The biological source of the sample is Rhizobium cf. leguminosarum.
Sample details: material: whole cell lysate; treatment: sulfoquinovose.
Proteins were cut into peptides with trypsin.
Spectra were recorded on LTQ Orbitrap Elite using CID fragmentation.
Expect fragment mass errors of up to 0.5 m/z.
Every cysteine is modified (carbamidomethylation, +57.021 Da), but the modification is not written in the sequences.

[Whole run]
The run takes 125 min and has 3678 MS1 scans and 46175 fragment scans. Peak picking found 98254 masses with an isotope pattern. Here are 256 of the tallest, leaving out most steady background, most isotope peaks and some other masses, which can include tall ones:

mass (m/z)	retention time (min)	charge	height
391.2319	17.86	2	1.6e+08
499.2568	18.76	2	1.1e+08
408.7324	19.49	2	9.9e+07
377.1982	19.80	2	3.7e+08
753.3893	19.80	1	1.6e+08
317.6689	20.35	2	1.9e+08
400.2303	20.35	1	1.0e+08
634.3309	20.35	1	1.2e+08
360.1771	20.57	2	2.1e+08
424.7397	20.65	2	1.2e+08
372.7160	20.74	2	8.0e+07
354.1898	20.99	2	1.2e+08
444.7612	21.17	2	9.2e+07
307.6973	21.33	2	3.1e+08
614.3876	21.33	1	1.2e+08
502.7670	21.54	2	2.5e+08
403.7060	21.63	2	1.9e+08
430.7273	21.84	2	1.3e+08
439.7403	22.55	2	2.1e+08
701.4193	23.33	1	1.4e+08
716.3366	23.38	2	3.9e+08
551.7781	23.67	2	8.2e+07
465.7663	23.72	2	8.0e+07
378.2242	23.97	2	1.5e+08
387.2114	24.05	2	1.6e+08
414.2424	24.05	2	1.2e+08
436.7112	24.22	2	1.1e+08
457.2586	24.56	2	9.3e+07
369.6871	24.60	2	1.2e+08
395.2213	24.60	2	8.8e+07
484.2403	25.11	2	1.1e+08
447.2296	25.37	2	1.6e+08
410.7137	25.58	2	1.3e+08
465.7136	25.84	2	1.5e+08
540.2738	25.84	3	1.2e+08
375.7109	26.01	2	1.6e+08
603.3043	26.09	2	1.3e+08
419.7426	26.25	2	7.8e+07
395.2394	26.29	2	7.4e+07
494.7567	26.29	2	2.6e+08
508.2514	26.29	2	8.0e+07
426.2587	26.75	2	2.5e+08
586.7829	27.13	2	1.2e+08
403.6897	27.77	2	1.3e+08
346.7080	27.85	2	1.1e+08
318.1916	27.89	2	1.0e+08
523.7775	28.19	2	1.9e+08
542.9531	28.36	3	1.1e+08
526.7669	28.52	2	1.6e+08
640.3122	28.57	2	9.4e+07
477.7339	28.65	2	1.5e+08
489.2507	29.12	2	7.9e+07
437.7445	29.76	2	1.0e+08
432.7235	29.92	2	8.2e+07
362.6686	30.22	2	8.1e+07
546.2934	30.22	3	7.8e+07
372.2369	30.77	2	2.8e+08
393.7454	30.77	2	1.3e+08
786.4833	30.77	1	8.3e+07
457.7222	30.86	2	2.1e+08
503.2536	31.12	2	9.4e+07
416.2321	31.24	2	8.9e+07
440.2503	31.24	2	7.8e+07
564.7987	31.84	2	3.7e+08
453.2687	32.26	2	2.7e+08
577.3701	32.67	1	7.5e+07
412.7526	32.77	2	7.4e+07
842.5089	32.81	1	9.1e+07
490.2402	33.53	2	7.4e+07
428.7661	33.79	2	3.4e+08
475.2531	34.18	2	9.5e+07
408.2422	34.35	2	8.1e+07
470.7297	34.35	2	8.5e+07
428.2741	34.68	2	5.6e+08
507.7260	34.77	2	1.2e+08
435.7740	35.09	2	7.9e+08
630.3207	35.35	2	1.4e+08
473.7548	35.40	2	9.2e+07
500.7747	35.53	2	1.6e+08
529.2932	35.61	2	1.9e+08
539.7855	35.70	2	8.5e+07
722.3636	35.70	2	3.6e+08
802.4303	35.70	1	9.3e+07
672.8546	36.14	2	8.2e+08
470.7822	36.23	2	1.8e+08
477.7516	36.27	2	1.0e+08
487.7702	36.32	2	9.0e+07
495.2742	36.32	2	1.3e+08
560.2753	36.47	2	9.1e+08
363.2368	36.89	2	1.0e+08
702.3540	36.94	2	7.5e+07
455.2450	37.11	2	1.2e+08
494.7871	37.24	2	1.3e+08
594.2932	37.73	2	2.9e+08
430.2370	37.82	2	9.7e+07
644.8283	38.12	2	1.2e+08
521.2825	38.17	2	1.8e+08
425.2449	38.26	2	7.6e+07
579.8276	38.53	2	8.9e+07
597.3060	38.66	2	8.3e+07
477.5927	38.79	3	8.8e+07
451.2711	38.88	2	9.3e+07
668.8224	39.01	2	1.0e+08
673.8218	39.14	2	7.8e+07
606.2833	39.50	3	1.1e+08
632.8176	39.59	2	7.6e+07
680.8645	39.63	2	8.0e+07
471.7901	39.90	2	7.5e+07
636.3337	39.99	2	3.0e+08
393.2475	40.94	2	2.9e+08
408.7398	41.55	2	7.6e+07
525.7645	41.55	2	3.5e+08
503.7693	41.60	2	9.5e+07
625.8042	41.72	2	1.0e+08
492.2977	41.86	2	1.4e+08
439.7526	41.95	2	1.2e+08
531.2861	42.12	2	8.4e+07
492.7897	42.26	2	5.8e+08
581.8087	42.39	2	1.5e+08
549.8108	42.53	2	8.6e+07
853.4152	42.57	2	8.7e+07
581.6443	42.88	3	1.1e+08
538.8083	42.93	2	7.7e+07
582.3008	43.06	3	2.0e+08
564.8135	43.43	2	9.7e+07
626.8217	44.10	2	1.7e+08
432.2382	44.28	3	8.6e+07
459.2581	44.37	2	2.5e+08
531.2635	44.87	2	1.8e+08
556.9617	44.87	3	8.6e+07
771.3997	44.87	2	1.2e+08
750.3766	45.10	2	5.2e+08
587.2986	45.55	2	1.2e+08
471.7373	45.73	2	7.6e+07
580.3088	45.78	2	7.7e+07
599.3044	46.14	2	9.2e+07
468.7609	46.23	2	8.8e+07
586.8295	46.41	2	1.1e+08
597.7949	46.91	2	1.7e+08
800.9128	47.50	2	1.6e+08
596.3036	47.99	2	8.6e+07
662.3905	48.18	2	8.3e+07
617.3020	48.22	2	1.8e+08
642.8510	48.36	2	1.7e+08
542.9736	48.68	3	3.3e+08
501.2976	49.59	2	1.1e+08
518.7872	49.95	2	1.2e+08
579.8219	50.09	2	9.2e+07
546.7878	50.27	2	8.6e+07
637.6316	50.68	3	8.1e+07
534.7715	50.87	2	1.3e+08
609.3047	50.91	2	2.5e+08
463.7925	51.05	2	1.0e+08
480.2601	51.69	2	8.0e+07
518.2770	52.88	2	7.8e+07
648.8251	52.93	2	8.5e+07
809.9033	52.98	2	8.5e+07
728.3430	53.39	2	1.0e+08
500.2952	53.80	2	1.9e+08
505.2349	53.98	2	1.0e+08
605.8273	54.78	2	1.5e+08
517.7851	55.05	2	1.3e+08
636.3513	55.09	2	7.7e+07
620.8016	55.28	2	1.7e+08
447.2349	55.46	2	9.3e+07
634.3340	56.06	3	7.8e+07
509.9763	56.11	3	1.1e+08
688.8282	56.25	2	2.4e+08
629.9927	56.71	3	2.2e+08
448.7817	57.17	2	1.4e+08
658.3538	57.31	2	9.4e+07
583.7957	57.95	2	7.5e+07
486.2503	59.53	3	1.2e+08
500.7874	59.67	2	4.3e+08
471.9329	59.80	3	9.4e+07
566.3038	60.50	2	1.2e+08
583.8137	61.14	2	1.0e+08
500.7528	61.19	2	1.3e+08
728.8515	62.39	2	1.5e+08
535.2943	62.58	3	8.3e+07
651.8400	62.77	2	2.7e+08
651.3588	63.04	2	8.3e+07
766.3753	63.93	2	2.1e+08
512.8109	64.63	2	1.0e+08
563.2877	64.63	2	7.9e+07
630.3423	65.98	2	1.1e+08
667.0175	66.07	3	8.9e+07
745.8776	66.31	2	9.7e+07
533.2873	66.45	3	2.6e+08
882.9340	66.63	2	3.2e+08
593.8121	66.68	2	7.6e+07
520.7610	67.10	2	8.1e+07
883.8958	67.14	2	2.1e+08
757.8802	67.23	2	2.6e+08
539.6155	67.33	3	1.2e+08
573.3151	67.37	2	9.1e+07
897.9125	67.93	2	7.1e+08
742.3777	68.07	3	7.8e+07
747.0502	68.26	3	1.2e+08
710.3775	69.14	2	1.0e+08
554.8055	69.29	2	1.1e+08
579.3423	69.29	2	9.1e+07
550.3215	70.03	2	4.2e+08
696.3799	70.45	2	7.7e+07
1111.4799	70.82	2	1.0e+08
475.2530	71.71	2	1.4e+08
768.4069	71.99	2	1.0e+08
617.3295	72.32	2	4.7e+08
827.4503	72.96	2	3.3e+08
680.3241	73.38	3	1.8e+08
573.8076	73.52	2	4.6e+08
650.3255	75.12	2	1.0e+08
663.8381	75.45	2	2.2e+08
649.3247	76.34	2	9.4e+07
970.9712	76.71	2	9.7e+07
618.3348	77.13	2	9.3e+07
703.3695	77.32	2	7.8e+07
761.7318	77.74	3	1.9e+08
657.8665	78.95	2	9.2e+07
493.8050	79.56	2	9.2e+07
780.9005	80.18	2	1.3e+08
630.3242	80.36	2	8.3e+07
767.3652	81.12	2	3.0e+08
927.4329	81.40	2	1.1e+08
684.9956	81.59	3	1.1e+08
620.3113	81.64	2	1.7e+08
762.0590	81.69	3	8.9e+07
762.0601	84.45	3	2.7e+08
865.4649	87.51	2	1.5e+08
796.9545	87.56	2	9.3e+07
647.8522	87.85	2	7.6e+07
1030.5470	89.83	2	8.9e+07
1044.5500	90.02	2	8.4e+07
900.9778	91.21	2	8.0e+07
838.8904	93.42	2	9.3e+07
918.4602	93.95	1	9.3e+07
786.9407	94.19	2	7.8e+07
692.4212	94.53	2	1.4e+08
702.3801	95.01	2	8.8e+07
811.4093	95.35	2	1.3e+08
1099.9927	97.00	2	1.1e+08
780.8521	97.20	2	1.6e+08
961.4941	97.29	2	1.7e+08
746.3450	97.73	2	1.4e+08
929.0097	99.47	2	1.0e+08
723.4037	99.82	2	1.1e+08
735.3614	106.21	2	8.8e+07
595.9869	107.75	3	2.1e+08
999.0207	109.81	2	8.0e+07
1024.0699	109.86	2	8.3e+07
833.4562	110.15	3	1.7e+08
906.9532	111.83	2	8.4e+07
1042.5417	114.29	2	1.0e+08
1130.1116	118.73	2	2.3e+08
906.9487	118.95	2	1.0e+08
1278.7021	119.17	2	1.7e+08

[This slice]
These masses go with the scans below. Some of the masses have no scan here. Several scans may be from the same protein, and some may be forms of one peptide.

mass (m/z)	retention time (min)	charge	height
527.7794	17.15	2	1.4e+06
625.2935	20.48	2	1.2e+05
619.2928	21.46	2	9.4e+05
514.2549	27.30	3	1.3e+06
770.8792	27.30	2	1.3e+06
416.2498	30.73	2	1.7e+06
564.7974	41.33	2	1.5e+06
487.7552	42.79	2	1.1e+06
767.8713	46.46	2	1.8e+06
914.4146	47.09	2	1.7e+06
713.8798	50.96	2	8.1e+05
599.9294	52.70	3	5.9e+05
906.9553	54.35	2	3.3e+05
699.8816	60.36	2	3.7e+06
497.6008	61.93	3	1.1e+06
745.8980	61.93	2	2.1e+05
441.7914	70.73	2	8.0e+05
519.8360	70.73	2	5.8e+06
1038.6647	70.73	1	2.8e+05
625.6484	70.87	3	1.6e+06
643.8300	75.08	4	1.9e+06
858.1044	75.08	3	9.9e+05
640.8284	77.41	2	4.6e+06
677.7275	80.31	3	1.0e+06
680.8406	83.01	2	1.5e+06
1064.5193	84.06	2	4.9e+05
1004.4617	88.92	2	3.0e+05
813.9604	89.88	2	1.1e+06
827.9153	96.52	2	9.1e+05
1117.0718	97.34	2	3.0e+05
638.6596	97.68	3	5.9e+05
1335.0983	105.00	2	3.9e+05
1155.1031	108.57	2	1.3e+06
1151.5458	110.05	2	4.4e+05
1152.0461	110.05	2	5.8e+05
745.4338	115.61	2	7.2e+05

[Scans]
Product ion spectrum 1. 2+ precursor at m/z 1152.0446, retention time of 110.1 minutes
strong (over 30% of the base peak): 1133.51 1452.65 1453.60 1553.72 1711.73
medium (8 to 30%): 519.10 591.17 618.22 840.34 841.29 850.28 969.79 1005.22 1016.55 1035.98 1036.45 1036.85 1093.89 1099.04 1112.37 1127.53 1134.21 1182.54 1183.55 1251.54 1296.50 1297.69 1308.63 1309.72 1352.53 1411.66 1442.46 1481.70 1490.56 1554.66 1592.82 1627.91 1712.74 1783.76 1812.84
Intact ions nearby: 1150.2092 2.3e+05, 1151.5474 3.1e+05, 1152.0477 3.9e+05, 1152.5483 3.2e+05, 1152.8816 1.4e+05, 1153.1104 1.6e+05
What each peak is: 519.10 [y5] | 618.22 [y6 +V] | 1112.37 [y10] | 1452.65 [y13 +PDQ] | 1553.72 [y14 +T] | 1711.73 [y16 +SA] | 1093.89 [y20(2+)] | 591.17 [b5] | 850.28 [b8 +SAT] | 1783.76 [b16] | 1453.60 [y13+i] | 1554.66 [y14+i] | 1712.74 [y16+i]
Top candidate: DYQALSATPDQFEAFVADVSK picked at isotope +1
Certainty: 0.90
From: Alpha/beta fold hydrolase (GR204_32615, A0A6P0BIC5, Rhizobium leguminosarum)

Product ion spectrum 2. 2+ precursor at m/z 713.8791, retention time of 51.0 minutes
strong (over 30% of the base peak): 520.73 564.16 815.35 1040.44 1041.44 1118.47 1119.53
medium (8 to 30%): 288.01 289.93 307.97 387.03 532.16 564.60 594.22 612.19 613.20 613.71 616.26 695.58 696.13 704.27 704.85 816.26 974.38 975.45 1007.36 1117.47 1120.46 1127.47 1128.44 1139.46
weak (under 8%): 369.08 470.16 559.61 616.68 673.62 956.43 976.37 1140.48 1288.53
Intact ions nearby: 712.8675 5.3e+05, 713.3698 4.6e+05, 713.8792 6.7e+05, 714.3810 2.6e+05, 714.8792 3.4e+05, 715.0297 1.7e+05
What each peak is: 288.01 [y2 +IR] | 532.16 [y4 +ED] | 815.35 [y7 +PSV] | 1040.44 [y9 +PQ] | 520.73 [y9(2+)] | 1127.47 [y10 +S] | 564.16 [y10(2+)] | 613.71 [y11(2+) +V] | 387.03 [b4] | 612.19 [b6 +PQ] | 1139.46 [b11] | 369.08 [b4-H2O] | 594.22 [b6-H2O] | 1007.36 [b10-NH3] | 704.85 [prec-H2O(2+)] | 816.26 [y7+i] | 1041.44 [y9+i] | 1128.44 [y10+i] | 1140.48 [b11+i]
Top candidate: LSVSPQPSVEDIR
Certainty: 0.99
From: TIGR01244 family phosphatase (HLI17_21060, A0A7Y2W6Z0, Rhizobium laguerreae)

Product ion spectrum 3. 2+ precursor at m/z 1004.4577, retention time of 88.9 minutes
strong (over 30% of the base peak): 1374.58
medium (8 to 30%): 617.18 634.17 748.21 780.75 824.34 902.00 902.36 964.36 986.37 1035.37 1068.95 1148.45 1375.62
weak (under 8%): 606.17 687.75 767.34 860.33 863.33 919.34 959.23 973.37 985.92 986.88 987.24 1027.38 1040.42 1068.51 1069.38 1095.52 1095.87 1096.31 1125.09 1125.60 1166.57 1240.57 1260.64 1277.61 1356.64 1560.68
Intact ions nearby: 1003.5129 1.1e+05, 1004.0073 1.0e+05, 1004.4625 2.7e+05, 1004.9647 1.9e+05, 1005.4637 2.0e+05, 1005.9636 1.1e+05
What each peak is: 748.21 [y6] | 863.33 [y7 +D] | 964.36 [y8 +T] | 1035.37 [y9 +A] | 1148.45 [y10 +L] | 1277.61 [y11 +E] | 1374.58 [y12 +P] | 687.75 [y12(2+)] | 1560.68 [y13 +W] | 780.75 [y13(2+)] | 919.34 [y15(2+) +YN] | 634.17 [b5] | 860.33 [b7 +PE] | 973.37 [b8 +L] | 1260.64 [b11 +ATD] | 1356.64 [y12-H2O] | 617.18 [b5-NH3] | 1027.38 [b9-NH3] | 606.17 [a5] | 1375.62 [y12+i]
Top candidate: GIYNWPELATDGSQWDR
Certainty: 0.99
From: TIGR01244 family phosphatase (HLI17_21060, A0A7Y2W6Z0, Rhizobium laguerreae)

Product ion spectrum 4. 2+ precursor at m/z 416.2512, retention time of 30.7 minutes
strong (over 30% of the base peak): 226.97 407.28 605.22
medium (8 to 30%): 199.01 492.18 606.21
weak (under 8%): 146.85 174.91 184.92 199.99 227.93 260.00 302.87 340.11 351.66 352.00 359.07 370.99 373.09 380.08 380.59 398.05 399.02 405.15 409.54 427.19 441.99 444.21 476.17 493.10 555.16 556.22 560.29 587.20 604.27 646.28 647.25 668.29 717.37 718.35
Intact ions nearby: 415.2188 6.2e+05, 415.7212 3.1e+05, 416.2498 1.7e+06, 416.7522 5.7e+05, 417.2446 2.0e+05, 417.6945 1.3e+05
What each peak is: 405.15 [y3 +ETR] | 492.18 [y4 +S] | 605.22 [y5 +L] | 718.35 [y6 +I] | 226.97 [b2 +LI] | 340.11 [b3 +L] | 199.01 [a2] | 407.28 [prec-H2O(2+)] | 493.10 [y4+i] | 606.21 [y5+i]
Top candidate: LILSETR
Certainty: 0.99
From: ATP phosphoribosyltransferase regulatory subunit (hisZ, B5ZRD1, Rhizobium leguminosarum)

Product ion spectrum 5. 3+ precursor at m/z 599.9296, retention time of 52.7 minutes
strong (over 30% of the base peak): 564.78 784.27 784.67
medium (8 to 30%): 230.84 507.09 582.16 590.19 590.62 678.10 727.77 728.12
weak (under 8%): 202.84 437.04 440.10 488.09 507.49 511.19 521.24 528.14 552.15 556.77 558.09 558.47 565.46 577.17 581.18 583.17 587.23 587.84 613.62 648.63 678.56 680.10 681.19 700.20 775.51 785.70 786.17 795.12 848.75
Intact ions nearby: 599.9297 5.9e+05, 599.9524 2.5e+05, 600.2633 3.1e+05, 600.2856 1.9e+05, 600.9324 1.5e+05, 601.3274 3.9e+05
What each peak is: 437.04 [y3 +FDR] | 552.15 [y4 +D] | 680.10 [y5 +Q] | 795.12 [y6 +D] | 613.62 [y9(2+) +HMY] | 678.10 [y10(2+) +E] | 727.77 [y11(2+) +V] | 784.27 [y12(2+) +L] | 848.75 [y13(2+) +E] | 230.84 [b2 +TE]
Top candidate: TELVEHMYDQDFDR
Certainty: 0.99
From: DNA-binding response regulator (BA011_02920, A0A1B1C4U7, Rhizobium leguminosarum)

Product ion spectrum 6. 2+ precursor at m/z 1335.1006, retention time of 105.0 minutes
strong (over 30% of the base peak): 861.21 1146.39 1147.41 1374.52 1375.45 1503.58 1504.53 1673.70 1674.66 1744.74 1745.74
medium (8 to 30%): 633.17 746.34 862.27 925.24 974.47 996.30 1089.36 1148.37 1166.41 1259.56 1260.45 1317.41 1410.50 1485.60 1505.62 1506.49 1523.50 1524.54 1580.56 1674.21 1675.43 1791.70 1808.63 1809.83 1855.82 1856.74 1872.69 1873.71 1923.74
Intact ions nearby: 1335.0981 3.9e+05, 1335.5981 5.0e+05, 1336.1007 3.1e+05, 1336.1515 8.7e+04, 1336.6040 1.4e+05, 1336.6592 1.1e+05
What each peak is: 633.17 [y6] | 746.34 [y7 +L] | 861.21 [y8 +D] | 974.47 [y9 +I] | 1089.36 [y10 +D] | 1146.39 [y11 +G] | 1259.56 [y12 +L] | 1374.52 [y13 +D] | 1503.58 [y14 +E] | 1673.70 [y16 +GI] | 1744.74 [y17 +A] | 1872.69 [y18 +Q] | 925.24 [b8] | 996.30 [b9 +A] | 1166.41 [b11 +GI] | 1410.50 [b13 +ED] | 1523.50 [b14 +L] | 1580.56 [b15 +G] | 1808.63 [b17 +DI] | 1923.74 [b18 +D] | 1485.60 [y14-H2O] | 1855.82 [y18-NH3] | 1791.70 [b17-NH3] | 862.27 [y8+i] | 1147.41 [y11+i] | 1375.45 [y13+i] | 1504.53 [y14+i] | 1745.74 [y17+i] | 1856.74 [y18-NH3+i] | 1873.71 [y18+i]
Top candidate: DGANEFYQAGIEDLGDIDLSNADAR
Certainty: 0.99
From: a variant or close relative of ATP phosphoribosyltransferase regulatory subunit (hisZ, B5ZRD1, Rhizobium leguminosarum)

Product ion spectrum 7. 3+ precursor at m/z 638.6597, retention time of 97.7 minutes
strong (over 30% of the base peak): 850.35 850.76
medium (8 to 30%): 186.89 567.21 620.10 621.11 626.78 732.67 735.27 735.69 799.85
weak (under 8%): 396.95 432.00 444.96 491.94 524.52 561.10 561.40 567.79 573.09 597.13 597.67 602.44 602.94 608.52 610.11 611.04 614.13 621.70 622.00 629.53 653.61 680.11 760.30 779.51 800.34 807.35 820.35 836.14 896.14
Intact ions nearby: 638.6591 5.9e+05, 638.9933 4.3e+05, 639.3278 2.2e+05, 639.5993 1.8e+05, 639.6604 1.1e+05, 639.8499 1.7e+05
What each peak is: 735.27 [y13(2+)] | 799.85 [y14(2+) +E] | 850.35 [y15(2+) +T] | 836.14 [b15(2+)]
Top candidate: DVTEYLATLDLPAHMPK
Certainty: 0.99
From: Glycolate oxidase iron-sulfur subunit (glcF, A0A7K3VR40, Rhizobium leguminosarum)

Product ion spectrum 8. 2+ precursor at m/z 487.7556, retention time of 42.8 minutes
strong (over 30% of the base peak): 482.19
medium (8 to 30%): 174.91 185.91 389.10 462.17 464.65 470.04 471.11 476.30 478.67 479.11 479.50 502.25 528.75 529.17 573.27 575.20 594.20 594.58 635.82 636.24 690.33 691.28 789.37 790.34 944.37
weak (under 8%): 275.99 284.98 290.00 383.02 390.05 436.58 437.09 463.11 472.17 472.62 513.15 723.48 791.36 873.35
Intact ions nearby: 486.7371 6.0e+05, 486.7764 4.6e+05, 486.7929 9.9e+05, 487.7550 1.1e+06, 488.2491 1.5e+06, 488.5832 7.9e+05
What each peak is: 174.91 [y1 +R] | 275.99 [y2 +T] | 462.17 [y3 +W] | 575.20 [y4 +I] | 690.33 [y5 +D] | 789.37 [y6 +V] | 185.91 [b2 +AN] | 284.98 [b3 +V] | 513.15 [b5 +DI] | 383.02 [b4-NH3] | 478.67 [prec-H2O(2+)] | 463.11 [y3+i] | 691.28 [y5+i] | 790.34 [y6+i]
Top candidate: ANVDIWTR
Certainty: 0.99
From: Glycolate oxidase iron-sulfur subunit (glcF, A0A7K3VR40, Rhizobium leguminosarum)

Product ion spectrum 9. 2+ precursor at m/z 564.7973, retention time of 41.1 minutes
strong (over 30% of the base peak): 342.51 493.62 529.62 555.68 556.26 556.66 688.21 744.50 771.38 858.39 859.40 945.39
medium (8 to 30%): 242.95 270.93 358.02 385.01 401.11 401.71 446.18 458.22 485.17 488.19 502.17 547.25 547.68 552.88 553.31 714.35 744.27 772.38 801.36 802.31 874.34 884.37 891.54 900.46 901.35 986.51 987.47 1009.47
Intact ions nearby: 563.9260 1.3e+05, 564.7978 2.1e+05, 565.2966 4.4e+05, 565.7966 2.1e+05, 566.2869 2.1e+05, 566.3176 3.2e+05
What each peak is: 488.19 [y4] | 714.35 [y6 +PE] | 771.38 [y7 +G] | 858.39 [y8 +S] | 986.51 [y10 +GA] | 493.62 [y10(2+)] | 529.62 [y11(2+) +A] | 358.02 [b5 or y6(2+)] | 555.68 [prec-H2O(2+)] | 772.38 [y7+i] | 859.40 [y8+i] | 987.47 [y10+i]
Top candidate: AAGASGPEDILK
Certainty: 0.50
Other candidates: AAGASGPEDLLK (confidence 0.50)
The sequence fits with Ile and with Leu.
From: ABC transporter ATP-binding protein (HLI17_00535, A0A7Y2W3A2, Rhizobium laguerreae)

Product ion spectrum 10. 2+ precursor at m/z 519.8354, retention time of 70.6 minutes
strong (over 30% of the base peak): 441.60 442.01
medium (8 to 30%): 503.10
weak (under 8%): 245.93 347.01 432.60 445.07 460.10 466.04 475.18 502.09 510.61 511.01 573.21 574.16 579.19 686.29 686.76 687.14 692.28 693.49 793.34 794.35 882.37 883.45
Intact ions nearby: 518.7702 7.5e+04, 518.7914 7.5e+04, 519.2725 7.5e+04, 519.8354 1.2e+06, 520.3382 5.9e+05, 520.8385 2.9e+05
What each peak is: 245.93 [y2 +AR] | 347.01 [y3 +T] | 460.10 [y4 +L] | 573.21 [y5 +I] | 686.29 [y6 +L] | 882.37 [y8 +PV] | 441.60 [y8(2+)] | 466.04 [b5] | 579.19 [b6 +I] | 692.28 [b7 +L] | 793.34 [b8 +T] | 510.61 [prec-H2O(2+)] | 574.16 [y5+i] | 794.35 [b8+i] | 883.45 [y8+i]
Top candidate: GVPVLILTAR
Certainty: 0.99
From: DNA-binding response regulator (BA011_02920, A0A1B1C4U7, Rhizobium leguminosarum)

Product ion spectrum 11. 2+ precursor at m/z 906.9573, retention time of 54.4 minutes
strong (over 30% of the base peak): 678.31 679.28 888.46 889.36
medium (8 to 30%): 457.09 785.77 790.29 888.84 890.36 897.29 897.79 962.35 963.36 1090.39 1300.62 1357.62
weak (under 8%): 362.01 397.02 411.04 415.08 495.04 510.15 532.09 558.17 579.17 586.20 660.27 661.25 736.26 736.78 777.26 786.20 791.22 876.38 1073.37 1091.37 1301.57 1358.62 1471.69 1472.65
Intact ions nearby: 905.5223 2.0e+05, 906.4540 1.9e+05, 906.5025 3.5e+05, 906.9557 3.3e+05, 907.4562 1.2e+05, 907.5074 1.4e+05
What each peak is: 457.09 [y5] | 586.20 [y6 +E] | 790.29 [y8 +GF] | 962.35 [y10 +GD] | 1090.39 [y11 +Q] | 1300.62 [y13 +PI] | 1357.62 [y14 +G] | 1471.69 [y15 +N] | 736.78 [y15(2+)] | 785.77 [y16(2+) +V] | 1073.37 [y11-NH3] | 495.04 [b5-NH3] | 889.36 [b9-H2O] | 897.29 [prec-H2O(2+)] | 791.22 [y8+i] | 963.36 [y10+i] | 1091.37 [y11+i] | 1301.57 [y13+i] | 1358.62 [y14+i] | 1472.65 [y15+i]
Top candidate: QIVNGPIQGDGFEGPGAR picked at isotope +1
Certainty: 0.99
From: ABC transporter ATP-binding protein (HLI17_00535, A0A7Y2W3A2, Rhizobium laguerreae)

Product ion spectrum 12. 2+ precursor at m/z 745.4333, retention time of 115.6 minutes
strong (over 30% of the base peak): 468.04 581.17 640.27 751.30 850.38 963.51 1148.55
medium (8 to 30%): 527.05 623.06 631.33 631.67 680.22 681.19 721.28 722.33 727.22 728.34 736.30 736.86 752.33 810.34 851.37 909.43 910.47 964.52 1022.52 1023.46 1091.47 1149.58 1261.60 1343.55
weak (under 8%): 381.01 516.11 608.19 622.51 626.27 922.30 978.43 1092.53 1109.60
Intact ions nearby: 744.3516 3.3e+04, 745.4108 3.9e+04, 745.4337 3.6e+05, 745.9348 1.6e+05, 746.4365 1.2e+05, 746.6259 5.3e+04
What each peak is: 468.04 [y4] | 581.17 [y5 +I] | 680.22 [y6 +V] | 751.30 [y7 +A] | 850.38 [y8 +V] | 963.51 [y9 +L] | 1091.47 [y10 +Q] | 1148.55 [y11 +G] | 1261.60 [y12 +I] | 631.33 [y12(2+)] | 527.05 [b5] | 640.27 [b6 +L] | 810.34 [b8 +VA] | 909.43 [b9 +V] | 1022.52 [b10 +I] | 1109.60 [b11 +S] | 1343.55 [b13 +AY] | 721.28 [b7-H2O] | 722.33 [b7-NH3] | 736.30 [prec-H2O(2+)] | 681.19 [y6+i] | 752.33 [y7+i] | 851.37 [y8+i] | 910.47 [b9+i] | 964.52 [y9+i] | 1023.46 [b10+i] | 1149.58 [y11+i]
Top candidate: LDIGQLVAVISAYK
Certainty: 0.99
From: ABC transporter ATP-binding protein (HLI17_00535, A0A7Y2W3A2, Rhizobium laguerreae)

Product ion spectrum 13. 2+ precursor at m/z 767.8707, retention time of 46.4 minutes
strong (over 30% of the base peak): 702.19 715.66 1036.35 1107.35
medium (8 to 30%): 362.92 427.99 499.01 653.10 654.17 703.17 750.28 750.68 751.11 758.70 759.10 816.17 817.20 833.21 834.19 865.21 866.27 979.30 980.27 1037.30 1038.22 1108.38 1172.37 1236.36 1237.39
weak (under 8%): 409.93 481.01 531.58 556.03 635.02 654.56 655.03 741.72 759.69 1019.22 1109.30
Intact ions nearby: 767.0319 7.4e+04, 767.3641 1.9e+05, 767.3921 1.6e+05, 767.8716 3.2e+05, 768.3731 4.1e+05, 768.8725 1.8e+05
What each peak is: 362.92 [y3 +SEK] | 702.19 [y6 +PEL] | 865.21 [y7 +Y] | 979.30 [y8 +N] | 1036.35 [y9 +G] | 1107.35 [y10 +A] | 1236.36 [y11 +E] | 427.99 [b5] | 499.01 [b6 +A] | 556.03 [b7 +G] | 833.21 [b9 +NY] | 1172.37 [b12 +PEL] | 1019.22 [y9-NH3] | 409.93 [b5-H2O] | 481.01 [b6-H2O] | 653.10 [b8-NH3] | 816.17 [b9-NH3] | 758.70 [prec-H2O(2+)] | 703.17 [y6+i] | 817.20 [b9-NH3+i] | 834.19 [b9+i] | 866.27 [y7+i] | 980.27 [y8+i] | 1037.30 [y9+i] | 1237.39 [y11+i]
Top candidate: GGLAEAGNYPELSEK
Certainty: 0.99
From: ABC transporter ATP-binding protein (HLI17_00535, A0A7Y2W3A2, Rhizobium laguerreae)

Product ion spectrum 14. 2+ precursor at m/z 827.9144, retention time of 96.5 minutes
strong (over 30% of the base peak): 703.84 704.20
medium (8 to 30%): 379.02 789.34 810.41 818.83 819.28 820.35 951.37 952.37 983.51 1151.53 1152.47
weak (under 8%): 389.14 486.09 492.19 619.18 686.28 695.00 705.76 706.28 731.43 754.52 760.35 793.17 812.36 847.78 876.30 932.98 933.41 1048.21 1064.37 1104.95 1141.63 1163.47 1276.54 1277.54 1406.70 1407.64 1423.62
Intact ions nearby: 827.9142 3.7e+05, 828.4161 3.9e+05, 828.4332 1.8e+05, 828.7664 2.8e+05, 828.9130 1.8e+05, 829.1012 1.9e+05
What each peak is: 379.02 [y3 +FGR] | 492.19 [y4 +L] | 820.35 [y7 +DNV] | 951.37 [y8 +M] | 1151.53 [y10 +SL] | 703.84 [y13(2+) +PSA] | 754.52 [y14(2+) +T] | 704.20 [b7] | 1163.47 [b11] | 1276.54 [b12 +L] | 1423.62 [b13 +F] | 933.41 [y8-H2O] | 486.09 [b5-H2O] | 686.28 [b7-H2O] | 818.83 [prec-H2O(2+)] | 952.37 [y8+i] | 1152.47 [y10+i] | 1277.54 [b12+i]
Top candidate: FTPSASLMDNVLFGR
Certainty: 0.99
From: ABC transporter ATP-binding protein (HLI17_00535, A0A7Y2W3A2, Rhizobium laguerreae)

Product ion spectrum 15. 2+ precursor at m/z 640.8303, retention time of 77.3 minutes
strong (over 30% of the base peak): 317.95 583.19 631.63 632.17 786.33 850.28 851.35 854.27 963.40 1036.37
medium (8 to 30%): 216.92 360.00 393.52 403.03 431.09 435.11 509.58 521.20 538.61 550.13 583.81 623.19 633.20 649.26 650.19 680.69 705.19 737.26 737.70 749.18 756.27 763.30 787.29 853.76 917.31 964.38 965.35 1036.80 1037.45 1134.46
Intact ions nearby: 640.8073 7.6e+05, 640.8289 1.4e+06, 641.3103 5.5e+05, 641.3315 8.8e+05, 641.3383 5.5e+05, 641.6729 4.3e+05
What each peak is: 749.18 [y6] | 850.28 [y7 +T] | 963.40 [y8 +L] | 538.61 [y9(2+) +L] | 317.95 [b3 +FGL] | 431.09 [b4 +L] | 1134.46 [b10] | 631.63 [prec-H2O(2+)] | 851.35 [y7+i] | 964.38 [y8+i]
Top candidate: FGLLTNELMDK
Certainty: 0.99
From: ABC transporter ATP-binding protein (HLI17_00535, A0A7Y2W3A2, Rhizobium laguerreae)

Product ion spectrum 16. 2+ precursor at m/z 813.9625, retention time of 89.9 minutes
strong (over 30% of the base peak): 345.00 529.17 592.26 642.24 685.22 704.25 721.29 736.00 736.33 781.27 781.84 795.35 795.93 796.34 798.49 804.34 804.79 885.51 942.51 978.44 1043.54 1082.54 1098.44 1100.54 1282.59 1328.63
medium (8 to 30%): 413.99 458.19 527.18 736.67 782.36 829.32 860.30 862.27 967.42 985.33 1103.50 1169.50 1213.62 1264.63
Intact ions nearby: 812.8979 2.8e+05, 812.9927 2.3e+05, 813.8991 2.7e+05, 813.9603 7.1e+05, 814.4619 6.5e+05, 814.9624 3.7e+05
What each peak is: 345.00 [y3 +AVR] | 458.19 [y4 +I] | 529.17 [y5 +A] | 642.24 [y6 +L] | 798.49 [y8 +GV] | 885.51 [y9 +S] | 942.51 [y10 +G] | 1043.54 [y11 +T] | 1100.54 [y12 +G] | 1213.62 [y13 +L] | 1328.63 [y14 +D] | 721.29 [y15(2+) +L] | 413.99 [b4] | 527.18 [b5 +L] | 685.22 [b7 +GT] | 829.32 [b9 +GS] | 985.33 [b11 +GV] | 1098.44 [b12 +L] | 1169.50 [b13 +A] | 1282.59 [b14 +I] | 967.42 [b11-H2O] | 1264.63 [b14-H2O] | 804.79 [prec-H2O(2+)]
Top candidate: NALDLGTGSGVLAIAVR
Certainty: 0.99
From: Ribosomal protein L11 methyltransferase (prmA, A0A154I7P0, Rhizobium leguminosarum)

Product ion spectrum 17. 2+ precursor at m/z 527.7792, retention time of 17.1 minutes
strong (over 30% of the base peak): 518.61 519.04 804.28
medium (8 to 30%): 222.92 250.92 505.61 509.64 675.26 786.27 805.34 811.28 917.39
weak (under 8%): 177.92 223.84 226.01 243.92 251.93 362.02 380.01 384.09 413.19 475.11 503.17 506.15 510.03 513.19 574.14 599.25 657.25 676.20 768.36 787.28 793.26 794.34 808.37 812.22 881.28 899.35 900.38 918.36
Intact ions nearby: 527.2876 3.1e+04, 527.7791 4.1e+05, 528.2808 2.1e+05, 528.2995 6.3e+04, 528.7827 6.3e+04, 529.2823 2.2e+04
What each peak is: 243.92 [y2 +PK] | 503.17 [y5 +TGT] | 574.14 [y6 +A] | 675.26 [y7 +T] | 804.28 [y8 +E] | 917.39 [y9 +I] | 250.92 [b2 +HI] | 380.01 [b3 +E] | 811.28 [b8] | 226.01 [y2-H2O] | 384.09 [y4-H2O] | 657.25 [y7-H2O] | 786.27 [y8-H2O] | 899.35 [y9-H2O] | 362.02 [b3-H2O] | 793.26 [b8-H2O] | 222.92 [a2] | 518.61 [prec-H2O(2+)] | 676.20 [y7+i] | 794.34 [b8-H2O+i] | 805.34 [y8+i] | 812.22 [b8+i] | 918.36 [y9+i]
Top candidate: HIETATGTPK
Certainty: 0.99
From: ATP phosphoribosyltransferase regulatory subunit (hisZ, B5ZRD1, Rhizobium leguminosarum)

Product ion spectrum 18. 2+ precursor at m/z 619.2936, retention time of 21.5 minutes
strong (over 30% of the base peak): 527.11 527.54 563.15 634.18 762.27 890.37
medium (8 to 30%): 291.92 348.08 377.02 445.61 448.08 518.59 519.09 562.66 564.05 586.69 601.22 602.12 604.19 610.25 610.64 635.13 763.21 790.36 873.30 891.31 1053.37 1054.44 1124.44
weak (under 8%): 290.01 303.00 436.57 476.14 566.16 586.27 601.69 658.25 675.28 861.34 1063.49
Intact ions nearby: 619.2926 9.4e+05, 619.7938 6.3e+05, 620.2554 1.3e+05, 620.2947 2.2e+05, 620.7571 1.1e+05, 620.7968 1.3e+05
What each peak is: 290.01 [y2 +DR] | 377.02 [y3 +S] | 448.08 [y4 +A] | 563.15 [y5 +D] | 634.18 [y6 +A] | 762.27 [y7 +Q] | 890.37 [y8 +Q] | 445.61 [y8(2+)] | 1053.37 [y9 +Y] | 527.11 [y9(2+)] | 1124.44 [y10 +A] | 562.66 [y10(2+)] | 348.08 [b3 +IAY] | 476.14 [b4 +Q] | 604.19 [b5 +Q] | 675.28 [b6 +A] | 790.36 [b7 +D] | 861.34 [b8 +A] | 1063.49 [b10 +SD] | 873.30 [y8-NH3] | 436.57 [y8-H2O(2+)] | 586.27 [b5-H2O] | 658.25 [b6-NH3] | 610.25 [prec-H2O(2+)] | 564.05 [y5+i] | 635.13 [y6+i] | 763.21 [y7+i] | 891.31 [y8+i] | 1054.44 [y9+i]
Top candidate: IAYQQADASDR
Certainty: 0.99
From: ABC transporter ATP-binding protein (HLI17_00535, A0A7Y2W3A2, Rhizobium laguerreae)

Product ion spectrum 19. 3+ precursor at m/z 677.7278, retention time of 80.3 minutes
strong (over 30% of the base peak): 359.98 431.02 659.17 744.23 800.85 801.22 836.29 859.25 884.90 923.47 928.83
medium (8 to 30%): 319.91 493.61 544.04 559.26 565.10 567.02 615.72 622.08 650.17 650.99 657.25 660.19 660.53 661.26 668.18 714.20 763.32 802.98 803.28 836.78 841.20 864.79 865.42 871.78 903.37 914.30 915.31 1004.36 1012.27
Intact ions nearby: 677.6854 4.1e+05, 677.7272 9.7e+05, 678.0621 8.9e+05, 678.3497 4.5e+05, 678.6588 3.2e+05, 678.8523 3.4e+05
What each peak is: 359.98 [y3 +GQR] | 431.02 [y4 +A] | 544.04 [y5 +L] | 657.25 [y6 +I] | 714.20 [y7 +G] | 801.22 [y8 +S] | 914.30 [y9 +L] | 1004.36 [b11] | 559.26 [b12(2+) +I] | 615.72 [b13(2+) +L] | 659.17 [b14(2+) +S] | 744.23 [b16(2+) +GI] | 800.85 [b17(2+) +L] | 836.29 [b18(2+) +A] | 928.83 [b20(2+) +GQ] | 493.61 [b11-H2O(2+)] | 650.17 [b14-H2O(2+)]
Top candidate: LATHLAPGGSVILSGILAGQR
Certainty: 0.99
From: Ribosomal protein L11 methyltransferase (prmA, A0A154I7P0, Rhizobium leguminosarum)

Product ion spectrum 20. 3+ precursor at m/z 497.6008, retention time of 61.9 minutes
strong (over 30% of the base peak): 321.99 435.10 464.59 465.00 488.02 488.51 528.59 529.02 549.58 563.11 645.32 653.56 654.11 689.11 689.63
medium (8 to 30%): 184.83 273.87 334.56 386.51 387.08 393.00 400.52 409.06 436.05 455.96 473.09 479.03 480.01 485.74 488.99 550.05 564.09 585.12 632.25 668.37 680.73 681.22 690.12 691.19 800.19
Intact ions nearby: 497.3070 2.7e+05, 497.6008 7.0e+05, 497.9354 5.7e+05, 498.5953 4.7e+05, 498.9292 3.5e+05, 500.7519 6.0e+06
What each peak is: 321.99 [y2 +FR] | 435.10 [y3 +L] | 563.11 [y4 +Q] | 691.19 [y5 +Q] | 549.58 [y8(2+) +PYF] | 653.56 [y10(2+) +AH] | 689.11 [y11(2+) +A] | 184.83 [b2 +LA] | 393.00 [b4 +AH] | 800.19 [b7 +PYF] | 400.52 [b7(2+)] | 464.59 [b8(2+) +Q] | 528.59 [b9(2+) +Q] | 585.12 [b10(2+) +L] | 436.05 [y3+i] | 564.09 [y4+i]
Top candidate: LAAHPYFQQLFR
Certainty: 0.99
From: ABC transporter ATP-binding protein (HLI17_00535, A0A7Y2W3A2, Rhizobium laguerreae)

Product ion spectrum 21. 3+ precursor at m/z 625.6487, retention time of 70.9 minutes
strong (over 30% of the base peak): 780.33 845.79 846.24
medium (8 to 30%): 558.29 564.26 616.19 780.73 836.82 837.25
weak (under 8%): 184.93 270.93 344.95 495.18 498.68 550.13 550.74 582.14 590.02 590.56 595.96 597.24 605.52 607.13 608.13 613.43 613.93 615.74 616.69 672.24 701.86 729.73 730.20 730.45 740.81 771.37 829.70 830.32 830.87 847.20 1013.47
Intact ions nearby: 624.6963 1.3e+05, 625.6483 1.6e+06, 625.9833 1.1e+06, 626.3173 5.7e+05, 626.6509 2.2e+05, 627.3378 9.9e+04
What each peak is: none
Top candidate: no confident match

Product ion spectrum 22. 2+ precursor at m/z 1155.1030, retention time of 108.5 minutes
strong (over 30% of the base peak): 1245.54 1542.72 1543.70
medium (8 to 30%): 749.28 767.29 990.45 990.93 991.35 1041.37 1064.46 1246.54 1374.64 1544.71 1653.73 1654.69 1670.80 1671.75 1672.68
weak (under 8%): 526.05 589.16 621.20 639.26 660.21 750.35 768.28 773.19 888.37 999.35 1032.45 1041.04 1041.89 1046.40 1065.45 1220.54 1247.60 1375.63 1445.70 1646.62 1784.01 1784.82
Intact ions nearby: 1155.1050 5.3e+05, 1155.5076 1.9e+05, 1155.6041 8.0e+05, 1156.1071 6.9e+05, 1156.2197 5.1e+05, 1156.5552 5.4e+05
What each peak is: 589.16 [y5] | 660.21 [y6 +A] | 888.37 [y8 +DI] | 1245.54 [y11 +PFL] | 1374.64 [y12 +E] | 1445.70 [y13 +A] | 1542.72 [y14 +P] | 1670.80 [y15 +Q] | 1784.01 [y16 +I] | 990.45 [y18(2+) +PV] | 1041.37 [y19(2+) +T] | 639.26 [b6] | 767.29 [b7 +Q] | 1064.46 [b10 +PAE] | 1653.73 [y15-NH3] | 621.20 [b6-H2O] | 749.28 [b7-H2O] | 1046.40 [b10-H2O] | 768.28 [b7+i] | 1065.45 [b10+i] | 1246.54 [y11+i] | 1375.63 [y12+i] | 1543.70 [y14+i] | 1654.69 [y15-NH3+i] | 1671.75 [y15+i] | 1784.82 [y16+i]
Top candidate: IDTPVIQPAEPFLDIAGEDLR
Certainty: 0.99
From: ATP phosphoribosyltransferase regulatory subunit (hisZ, B5ZRD1, Rhizobium leguminosarum)

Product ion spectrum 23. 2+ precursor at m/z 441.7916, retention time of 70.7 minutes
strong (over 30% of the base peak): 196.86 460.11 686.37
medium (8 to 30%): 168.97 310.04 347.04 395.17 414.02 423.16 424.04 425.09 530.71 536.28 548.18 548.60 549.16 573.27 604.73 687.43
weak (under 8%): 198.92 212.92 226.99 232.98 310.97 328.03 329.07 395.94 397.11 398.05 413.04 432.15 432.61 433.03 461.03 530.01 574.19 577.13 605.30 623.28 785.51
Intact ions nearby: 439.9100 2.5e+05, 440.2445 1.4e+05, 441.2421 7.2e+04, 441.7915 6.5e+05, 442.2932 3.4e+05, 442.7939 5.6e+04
Compared with scan 10, the neutral mass is about 156.09 Da lighter. The two peak together, so the shorter may have broken off the longer in the ion source. The peaks in common include that scan's y3, y4, y5 and y6. Moved by the same mass: that scan's b5 to 310.04 (b3 here), b6 to 423.16 (b4 here), b7 to 536.28 (b5 here).
What each peak is: 347.04 [y3 +TAR] | 460.11 [y4 +L] | 573.27 [y5 +I] | 686.37 [y6 +L] | 785.51 [y7 +V] | 196.86 [b2 +PV] | 310.04 [b3 +L] | 423.16 [b4 +I] | 536.28 [b5 +L] | 329.07 [y3-H2O] | 168.97 [a2] | 395.17 [a4] | 432.61 [prec-H2O(2+)] | 461.03 [y4+i] | 574.19 [y5+i] | 687.43 [y6+i]
Top candidate: PVLILTAR
Certainty: 0.95
From: DNA-binding response regulator (BA011_02920, A0A1B1C4U7, Rhizobium leguminosarum)

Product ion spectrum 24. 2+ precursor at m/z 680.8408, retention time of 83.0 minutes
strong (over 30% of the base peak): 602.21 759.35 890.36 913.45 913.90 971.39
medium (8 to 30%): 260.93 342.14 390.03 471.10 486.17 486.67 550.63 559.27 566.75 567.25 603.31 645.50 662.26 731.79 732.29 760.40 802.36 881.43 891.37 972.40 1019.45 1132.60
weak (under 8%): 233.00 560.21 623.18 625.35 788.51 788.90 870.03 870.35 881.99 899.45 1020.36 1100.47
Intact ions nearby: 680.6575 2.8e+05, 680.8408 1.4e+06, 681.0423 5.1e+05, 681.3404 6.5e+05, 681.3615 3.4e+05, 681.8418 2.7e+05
What each peak is: 662.26 [y6] | 759.35 [y7 +P] | 890.36 [y8 +M] | 1019.45 [y9 +E] | 1132.60 [y10 +L] | 566.75 [y10(2+)] | 623.18 [y11(2+) +L] | 342.14 [b3 +DLL] | 471.10 [b4 +E] | 602.21 [b5 +M] | 603.31 [b5+i] | 760.40 [y7+i] | 891.37 [y8+i] | 1020.36 [y9+i]
Top candidate: DLLEMPESITGR
Certainty: 0.99
From: ABC transporter ATP-binding protein (HLI17_00535, A0A7Y2W3A2, Rhizobium laguerreae)

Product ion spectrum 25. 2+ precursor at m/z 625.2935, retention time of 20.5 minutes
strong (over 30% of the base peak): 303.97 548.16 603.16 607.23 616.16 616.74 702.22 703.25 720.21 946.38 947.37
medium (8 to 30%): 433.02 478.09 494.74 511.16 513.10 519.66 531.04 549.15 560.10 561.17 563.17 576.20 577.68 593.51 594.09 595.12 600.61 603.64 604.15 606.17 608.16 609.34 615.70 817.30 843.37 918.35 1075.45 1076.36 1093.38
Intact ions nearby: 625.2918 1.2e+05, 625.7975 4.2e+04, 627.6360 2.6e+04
What each peak is: 702.22 [y6] | 1093.38 [y9 +FED] | 548.16 [b4] | 720.21 [b6 +AT] | 1075.45 [b9 +PEE] | 513.10 [y4-NH3] | 918.35 [a8] | 303.97 [y2 or b2] | 433.02 [y3 or b3] | 817.30 [y7 or b7] | 946.38 [y8 or b8] | 616.16 [prec-H2O(2+)] | 549.15 [b4+i] | 703.25 [y6+i]
Top candidate: RFEDATPEER
Certainty: 0.99
From: ABC transporter ATP-binding protein (HLI17_00535, A0A7Y2W3A2, Rhizobium laguerreae)

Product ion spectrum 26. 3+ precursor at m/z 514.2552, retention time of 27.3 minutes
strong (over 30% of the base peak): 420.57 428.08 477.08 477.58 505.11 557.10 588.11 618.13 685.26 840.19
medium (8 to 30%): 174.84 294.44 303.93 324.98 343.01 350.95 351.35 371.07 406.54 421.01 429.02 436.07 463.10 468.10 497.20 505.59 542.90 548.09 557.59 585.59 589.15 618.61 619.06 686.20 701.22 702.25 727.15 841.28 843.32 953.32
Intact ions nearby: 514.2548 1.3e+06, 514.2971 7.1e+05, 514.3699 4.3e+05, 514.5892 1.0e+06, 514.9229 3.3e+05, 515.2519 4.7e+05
What each peak is: 174.84 [y1 +R] | 371.07 [y3 +PV] | 428.08 [y4 +G] | 588.11 [y5 +C] | 701.22 [y6 +I] | 727.15 [b8] | 840.19 [b9 +I] | 420.57 [b9(2+)] | 953.32 [b10 +I] | 477.08 [b10(2+)] | 557.10 [b11(2+) +C] | 585.59 [b12(2+) +G] | 463.10 [y8-H2O(2+)] | 468.10 [b10-H2O(2+)] | 548.09 [b11-H2O(2+)] | 429.02 [y4+i] | 589.15 [y5+i] | 702.25 [y6+i] | 841.28 [b9+i]
Top candidate: AAGHSSSEIICGPVR
Certainty: 0.90
From: DNA-binding response regulator (BA011_02920, A0A1B1C4U7, Rhizobium leguminosarum)

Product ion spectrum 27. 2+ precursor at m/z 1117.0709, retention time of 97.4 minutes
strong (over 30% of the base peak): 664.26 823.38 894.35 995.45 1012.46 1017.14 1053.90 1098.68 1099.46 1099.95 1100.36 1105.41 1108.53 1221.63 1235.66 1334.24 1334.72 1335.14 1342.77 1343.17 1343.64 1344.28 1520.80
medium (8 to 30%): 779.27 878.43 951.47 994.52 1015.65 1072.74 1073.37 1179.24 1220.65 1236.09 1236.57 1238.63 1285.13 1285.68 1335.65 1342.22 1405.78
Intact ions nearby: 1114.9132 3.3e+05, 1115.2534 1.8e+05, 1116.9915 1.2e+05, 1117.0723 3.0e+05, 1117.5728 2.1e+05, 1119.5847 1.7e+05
What each peak is: 823.38 [y8] | 894.35 [y9 +A] | 995.45 [y10 +T] | 1108.53 [y11 +I] | 1221.63 [y12 +I] | 1334.72 [y13 +I] | 1405.78 [y14 +A] | 1520.80 [y15 +D] | 1012.46 [b10] | 1238.63 [b12 +II] | 994.52 [b10-H2O] | 1220.65 [b12-H2O]
Top candidate: EIDGQGLDAIIITASGCGTTIK
Certainty: 0.90
From: Glycolate oxidase iron-sulfur subunit (glcF, A0A7K3VR40, Rhizobium leguminosarum)

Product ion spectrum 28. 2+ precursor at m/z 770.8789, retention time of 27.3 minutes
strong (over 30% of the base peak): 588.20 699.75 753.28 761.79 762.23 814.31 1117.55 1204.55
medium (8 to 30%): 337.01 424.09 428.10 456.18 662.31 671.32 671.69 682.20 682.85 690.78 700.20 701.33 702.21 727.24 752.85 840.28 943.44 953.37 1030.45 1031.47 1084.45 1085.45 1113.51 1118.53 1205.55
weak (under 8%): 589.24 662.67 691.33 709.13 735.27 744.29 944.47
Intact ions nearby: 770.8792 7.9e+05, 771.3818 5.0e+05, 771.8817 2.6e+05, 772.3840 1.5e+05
Same neutral mass as scan 26, at another charge and at about the same time. Recurring here: scan 26's b8, b9, b10, y4, y5 and y6.
What each peak is: 428.10 [y4] | 588.20 [y5 +C] | 701.33 [y6 +I] | 814.31 [y7 +I] | 943.44 [y8 +E] | 1030.45 [y9 +S] | 1117.55 [y10 +S] | 1204.55 [y11 +S] | 671.32 [y12(2+) +H] | 699.75 [y13(2+) +G] | 735.27 [y14(2+) +A] | 337.01 [b4] | 424.09 [b5 +S] | 727.24 [b8 +SSE] | 840.28 [b9 +I] | 953.37 [b10 +I] | 1113.51 [b11 +C] | 662.31 [y12-H2O(2+)] | 690.78 [y13-H2O(2+)] | 709.13 [b8-H2O] | 761.79 [prec-H2O(2+)] | 589.24 [y5+i] | 702.21 [y6+i] | 944.47 [y8+i] | 1031.47 [y9+i] | 1118.53 [y10+i] | 1205.55 [y11+i]
Top candidate: AAGHSSSEIICGPVR
Certainty: 0.99
From: DNA-binding response regulator (BA011_02920, A0A1B1C4U7, Rhizobium leguminosarum)

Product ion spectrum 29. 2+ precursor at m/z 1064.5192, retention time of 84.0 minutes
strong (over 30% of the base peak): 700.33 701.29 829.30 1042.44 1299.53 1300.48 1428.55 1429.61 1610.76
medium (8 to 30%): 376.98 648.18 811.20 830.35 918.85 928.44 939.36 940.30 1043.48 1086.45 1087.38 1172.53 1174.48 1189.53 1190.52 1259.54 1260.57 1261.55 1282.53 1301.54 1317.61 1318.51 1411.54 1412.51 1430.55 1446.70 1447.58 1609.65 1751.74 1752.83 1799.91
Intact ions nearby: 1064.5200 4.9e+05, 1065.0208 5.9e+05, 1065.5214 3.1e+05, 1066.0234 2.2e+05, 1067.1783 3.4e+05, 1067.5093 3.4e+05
What each peak is: 376.98 [y3 +DSR] | 700.33 [y6 +PLI] | 829.30 [y7 +E] | 928.44 [y8 +V] | 1042.44 [y9 +N] | 1189.53 [y10 +F] | 1317.61 [y11 +Q] | 1446.70 [y12 +E] | 1609.65 [y13 +Y] | 918.85 [y15(2+) +QV] | 811.20 [b6] | 939.36 [b7 +Q] | 1086.45 [b8 +F] | 1299.53 [b10 +NV] | 1428.55 [b11 +E] | 1751.74 [b14 +PLI] | 1172.53 [y10-NH3] | 1282.53 [b10-NH3] | 1411.54 [b11-NH3] | 701.29 [y6+i] | 830.35 [y7+i] | 1043.48 [y9+i] | 1087.38 [b8+i] | 1190.52 [y10+i] | 1300.48 [b10+i] | 1318.51 [y11+i] | 1412.51 [b11-NH3+i] | 1429.61 [b11+i] | 1447.58 [y12+i]
Top candidate: YQQVYEQFNVEPLIDSR
Certainty: 0.99
From: ABC transporter ATP-binding protein (HLI17_00535, A0A7Y2W3A2, Rhizobium laguerreae)

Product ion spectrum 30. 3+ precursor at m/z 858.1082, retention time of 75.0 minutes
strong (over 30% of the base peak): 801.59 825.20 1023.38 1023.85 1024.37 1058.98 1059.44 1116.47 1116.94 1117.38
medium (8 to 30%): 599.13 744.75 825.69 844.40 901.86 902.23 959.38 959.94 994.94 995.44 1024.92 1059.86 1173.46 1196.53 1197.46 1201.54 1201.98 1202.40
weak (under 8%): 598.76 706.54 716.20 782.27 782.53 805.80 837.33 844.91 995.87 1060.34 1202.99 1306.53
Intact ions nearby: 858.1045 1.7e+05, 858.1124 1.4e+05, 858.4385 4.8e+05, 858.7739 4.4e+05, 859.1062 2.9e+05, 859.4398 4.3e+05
What each peak is: 716.20 [y6] | 1196.53 [y10] | 599.13 [y10(2+)] | 844.40 [y14(2+)] | 902.23 [y15(2+) +D] | 959.94 [y16(2+) +D] | 994.94 [y17(2+) +A] | 1023.85 [y18(2+) +G] | 1058.98 [y19(2+) +A] | 706.54 [y19(3+)] | 1116.47 [y20(2+) +D] | 744.75 [y20(3+)] | 1173.46 [y21(2+) +I] | 782.53 [y21(3+)] | 1201.98 [y22(2+) +G] | 801.59 [y22(3+)] | 825.20 [y23(3+) +A] | 1197.46 [y10+i]
Top candidate: VAGIDAGADDYVTKPFHVEEVLAR
Certainty: 0.90
From: DNA-binding response regulator (BA011_02920, A0A1B1C4U7, Rhizobium leguminosarum)

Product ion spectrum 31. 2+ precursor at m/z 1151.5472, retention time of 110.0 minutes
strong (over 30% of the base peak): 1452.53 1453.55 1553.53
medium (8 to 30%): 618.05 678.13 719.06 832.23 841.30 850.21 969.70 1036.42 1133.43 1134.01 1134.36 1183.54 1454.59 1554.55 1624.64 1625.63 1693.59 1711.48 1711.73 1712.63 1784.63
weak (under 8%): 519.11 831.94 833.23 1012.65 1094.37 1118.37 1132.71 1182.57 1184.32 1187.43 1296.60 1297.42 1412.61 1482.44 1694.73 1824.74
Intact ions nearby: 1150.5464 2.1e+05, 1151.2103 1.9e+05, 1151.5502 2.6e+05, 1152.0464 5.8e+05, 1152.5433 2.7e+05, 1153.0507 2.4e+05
What each peak is: 519.11 [y5] | 618.05 [y6 +V] | 1452.53 [y13] | 1553.53 [y14 +T] | 1624.64 [y15 +A] | 1711.48 [y16 +S] | 1824.74 [y17 +L] | 1012.65 [y19(2+) +QA] | 678.13 [b6] | 850.21 [b8 +AT] | 1094.37 [y10-H2O] | 1693.59 [y16-H2O] | 832.23 [b8-H2O] | 1453.55 [y13+i] | 1554.55 [y14+i] | 1625.63 [y15+i] | 1694.73 [y16-H2O+i]
Top candidate: DYQALSATPDQFEAFVADVSK
Certainty: 0.90
From: Alpha/beta fold hydrolase (GR204_32615, A0A6P0BIC5, Rhizobium leguminosarum)

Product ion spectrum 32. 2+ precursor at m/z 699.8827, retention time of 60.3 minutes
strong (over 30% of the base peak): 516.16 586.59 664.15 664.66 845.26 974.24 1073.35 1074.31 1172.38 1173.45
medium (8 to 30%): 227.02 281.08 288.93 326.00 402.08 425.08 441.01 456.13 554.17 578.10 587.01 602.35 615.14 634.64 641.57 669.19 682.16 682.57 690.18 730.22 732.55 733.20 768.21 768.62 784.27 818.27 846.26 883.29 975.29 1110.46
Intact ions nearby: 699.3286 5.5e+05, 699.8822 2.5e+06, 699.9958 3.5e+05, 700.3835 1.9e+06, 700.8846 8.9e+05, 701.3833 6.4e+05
What each peak is: 288.93 [y2 +NR] | 402.08 [y3 +L] | 516.16 [y4 +N] | 615.14 [y5 +V] | 730.22 [y6 +D] | 845.26 [y7 +D] | 974.24 [y8 +E] | 1073.35 [y9 +V] | 1172.38 [y10 +V] | 586.59 [y10(2+)] | 227.02 [b2 +IL] | 326.00 [b3 +V] | 425.08 [b4 +V] | 554.17 [b5 +E] | 669.19 [b6 +D] | 784.27 [b7 +D] | 883.29 [b8 +V] | 1110.46 [b10 +NL] | 846.26 [y7+i] | 975.29 [y8+i] | 1074.31 [y9+i] | 1173.45 [y10+i]
Top candidate: ILVVEDDVNLNR
Certainty: 0.99
From: DNA-binding response regulator (BA011_02920, A0A1B1C4U7, Rhizobium leguminosarum)

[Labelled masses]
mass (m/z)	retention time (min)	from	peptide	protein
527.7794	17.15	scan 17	HIETATGTPK	hisZ
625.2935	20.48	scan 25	RFEDATPEER	ABC transporter ATP-binding protein (A0A7Y2W3A2)
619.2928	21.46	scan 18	IAYQQADASDR	ABC transporter ATP-binding protein (A0A7Y2W3A2)
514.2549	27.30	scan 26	AAGHSSSEIICGPVR	DNA-binding response regulator (A0A1B1C4U7)
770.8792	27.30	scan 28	AAGHSSSEIICGPVR	DNA-binding response regulator (A0A1B1C4U7)
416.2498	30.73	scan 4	LILSETR	hisZ
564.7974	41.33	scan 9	AAGASGPEDILK (I or L uncertain)	ABC transporter ATP-binding protein (A0A7Y2W3A2)
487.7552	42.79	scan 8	ANVDIWTR	glcF
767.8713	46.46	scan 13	GGLAEAGNYPELSEK	ABC transporter ATP-binding protein (A0A7Y2W3A2)
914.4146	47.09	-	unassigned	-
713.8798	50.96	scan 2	LSVSPQPSVEDIR	TIGR01244 family phosphatase (A0A7Y2W6Z0)
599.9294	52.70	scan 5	TELVEHMYDQDFDR	DNA-binding response regulator (A0A1B1C4U7)
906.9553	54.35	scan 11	QIVNGPIQGDGFEGPGAR picked at isotope +1	ABC transporter ATP-binding protein (A0A7Y2W3A2)
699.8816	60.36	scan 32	ILVVEDDVNLNR	DNA-binding response regulator (A0A1B1C4U7)
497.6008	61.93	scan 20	LAAHPYFQQLFR	ABC transporter ATP-binding protein (A0A7Y2W3A2)
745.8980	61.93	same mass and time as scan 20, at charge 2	LAAHPYFQQLFR	ABC transporter ATP-binding protein (A0A7Y2W3A2)
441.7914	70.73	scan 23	PVLILTAR	DNA-binding response regulator (A0A1B1C4U7)
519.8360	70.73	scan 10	GVPVLILTAR	DNA-binding response regulator (A0A1B1C4U7)
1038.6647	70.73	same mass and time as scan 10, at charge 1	GVPVLILTAR	DNA-binding response regulator (A0A1B1C4U7)
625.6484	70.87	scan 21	unassigned	-
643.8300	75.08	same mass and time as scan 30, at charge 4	VAGIDAGADDYVTKPFHVEEVLAR	DNA-binding response regulator (A0A1B1C4U7)
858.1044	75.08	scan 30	VAGIDAGADDYVTKPFHVEEVLAR	DNA-binding response regulator (A0A1B1C4U7)
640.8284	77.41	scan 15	FGLLTNELMDK	ABC transporter ATP-binding protein (A0A7Y2W3A2)
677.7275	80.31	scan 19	LATHLAPGGSVILSGILAGQR	prmA
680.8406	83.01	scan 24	DLLEMPESITGR	ABC transporter ATP-binding protein (A0A7Y2W3A2)
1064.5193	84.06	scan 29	YQQVYEQFNVEPLIDSR	ABC transporter ATP-binding protein (A0A7Y2W3A2)
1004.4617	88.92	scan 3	GIYNWPELATDGSQWDR	TIGR01244 family phosphatase (A0A7Y2W6Z0)
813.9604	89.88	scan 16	NALDLGTGSGVLAIAVR	prmA
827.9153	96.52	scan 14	FTPSASLMDNVLFGR	ABC transporter ATP-binding protein (A0A7Y2W3A2)
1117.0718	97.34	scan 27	EIDGQGLDAIIITASGCGTTIK	glcF
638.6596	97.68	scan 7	DVTEYLATLDLPAHMPK	glcF
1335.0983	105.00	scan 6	DGANEFYQAGIEDLGDIDLSNADAR	a variant or close relative of hisZ
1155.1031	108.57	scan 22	IDTPVIQPAEPFLDIAGEDLR	hisZ
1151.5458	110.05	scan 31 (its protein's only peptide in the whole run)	DYQALSATPDQFEAFVADVSK	Alpha/beta fold hydrolase (A0A6P0BIC5) (rests on one peptide)
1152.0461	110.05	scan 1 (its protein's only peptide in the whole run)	DYQALSATPDQFEAFVADVSK picked at isotope +1	Alpha/beta fold hydrolase (A0A6P0BIC5) (rests on one peptide)
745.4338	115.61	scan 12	LDIGQLVAVISAYK	ABC transporter ATP-binding protein (A0A7Y2W3A2)

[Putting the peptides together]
- Scans 2 and 3: 2 peptides of TIGR01244 family phosphatase (HLI17_21060, A0A7Y2W6Z0, Rhizobium laguerreae). These scans cover residues 10-22 and 247-263 of its 432 residues.
- Scans 4, 6, 17 and 22: 4 peptides of ATP phosphoribosyltransferase regulatory subunit (hisZ, B5ZRD1, Rhizobium leguminosarum) or of its close relatives.
- Scans 5, 10, 23, 26, 28, 30 and 32: 6 peptides of DNA-binding response regulator (BA011_02920, A0A1B1C4U7, Rhizobium leguminosarum). These scans cover residues 3-14, 72-81, 88-111, 119-133 and 172-185 of its 223 residues.
- Scans 7, 8 and 27: 3 peptides of Glycolate oxidase iron-sulfur subunit (glcF, A0A7K3VR40, Rhizobium leguminosarum). These scans cover residues 247-276 and 301-317 of its 437 residues.
- Scans 9, 11, 12, 13, 14, 15, 18, 20, 24, 25 and 29: 11 peptides of ABC transporter ATP-binding protein (HLI17_00535, A0A7Y2W3A2, Rhizobium laguerreae). These scans cover residues 40-57, 302-315, 338-354, 433-444, 512-523, 612-623, 681-690, 707-717, 745-770 and 881-895 of its 904 residues.
- Scans 16 and 19: 2 peptides of Ribosomal protein L11 methyltransferase (prmA, A0A154I7P0, Rhizobium leguminosarum). These scans cover residues 154-170 and 241-261 of its 292 residues.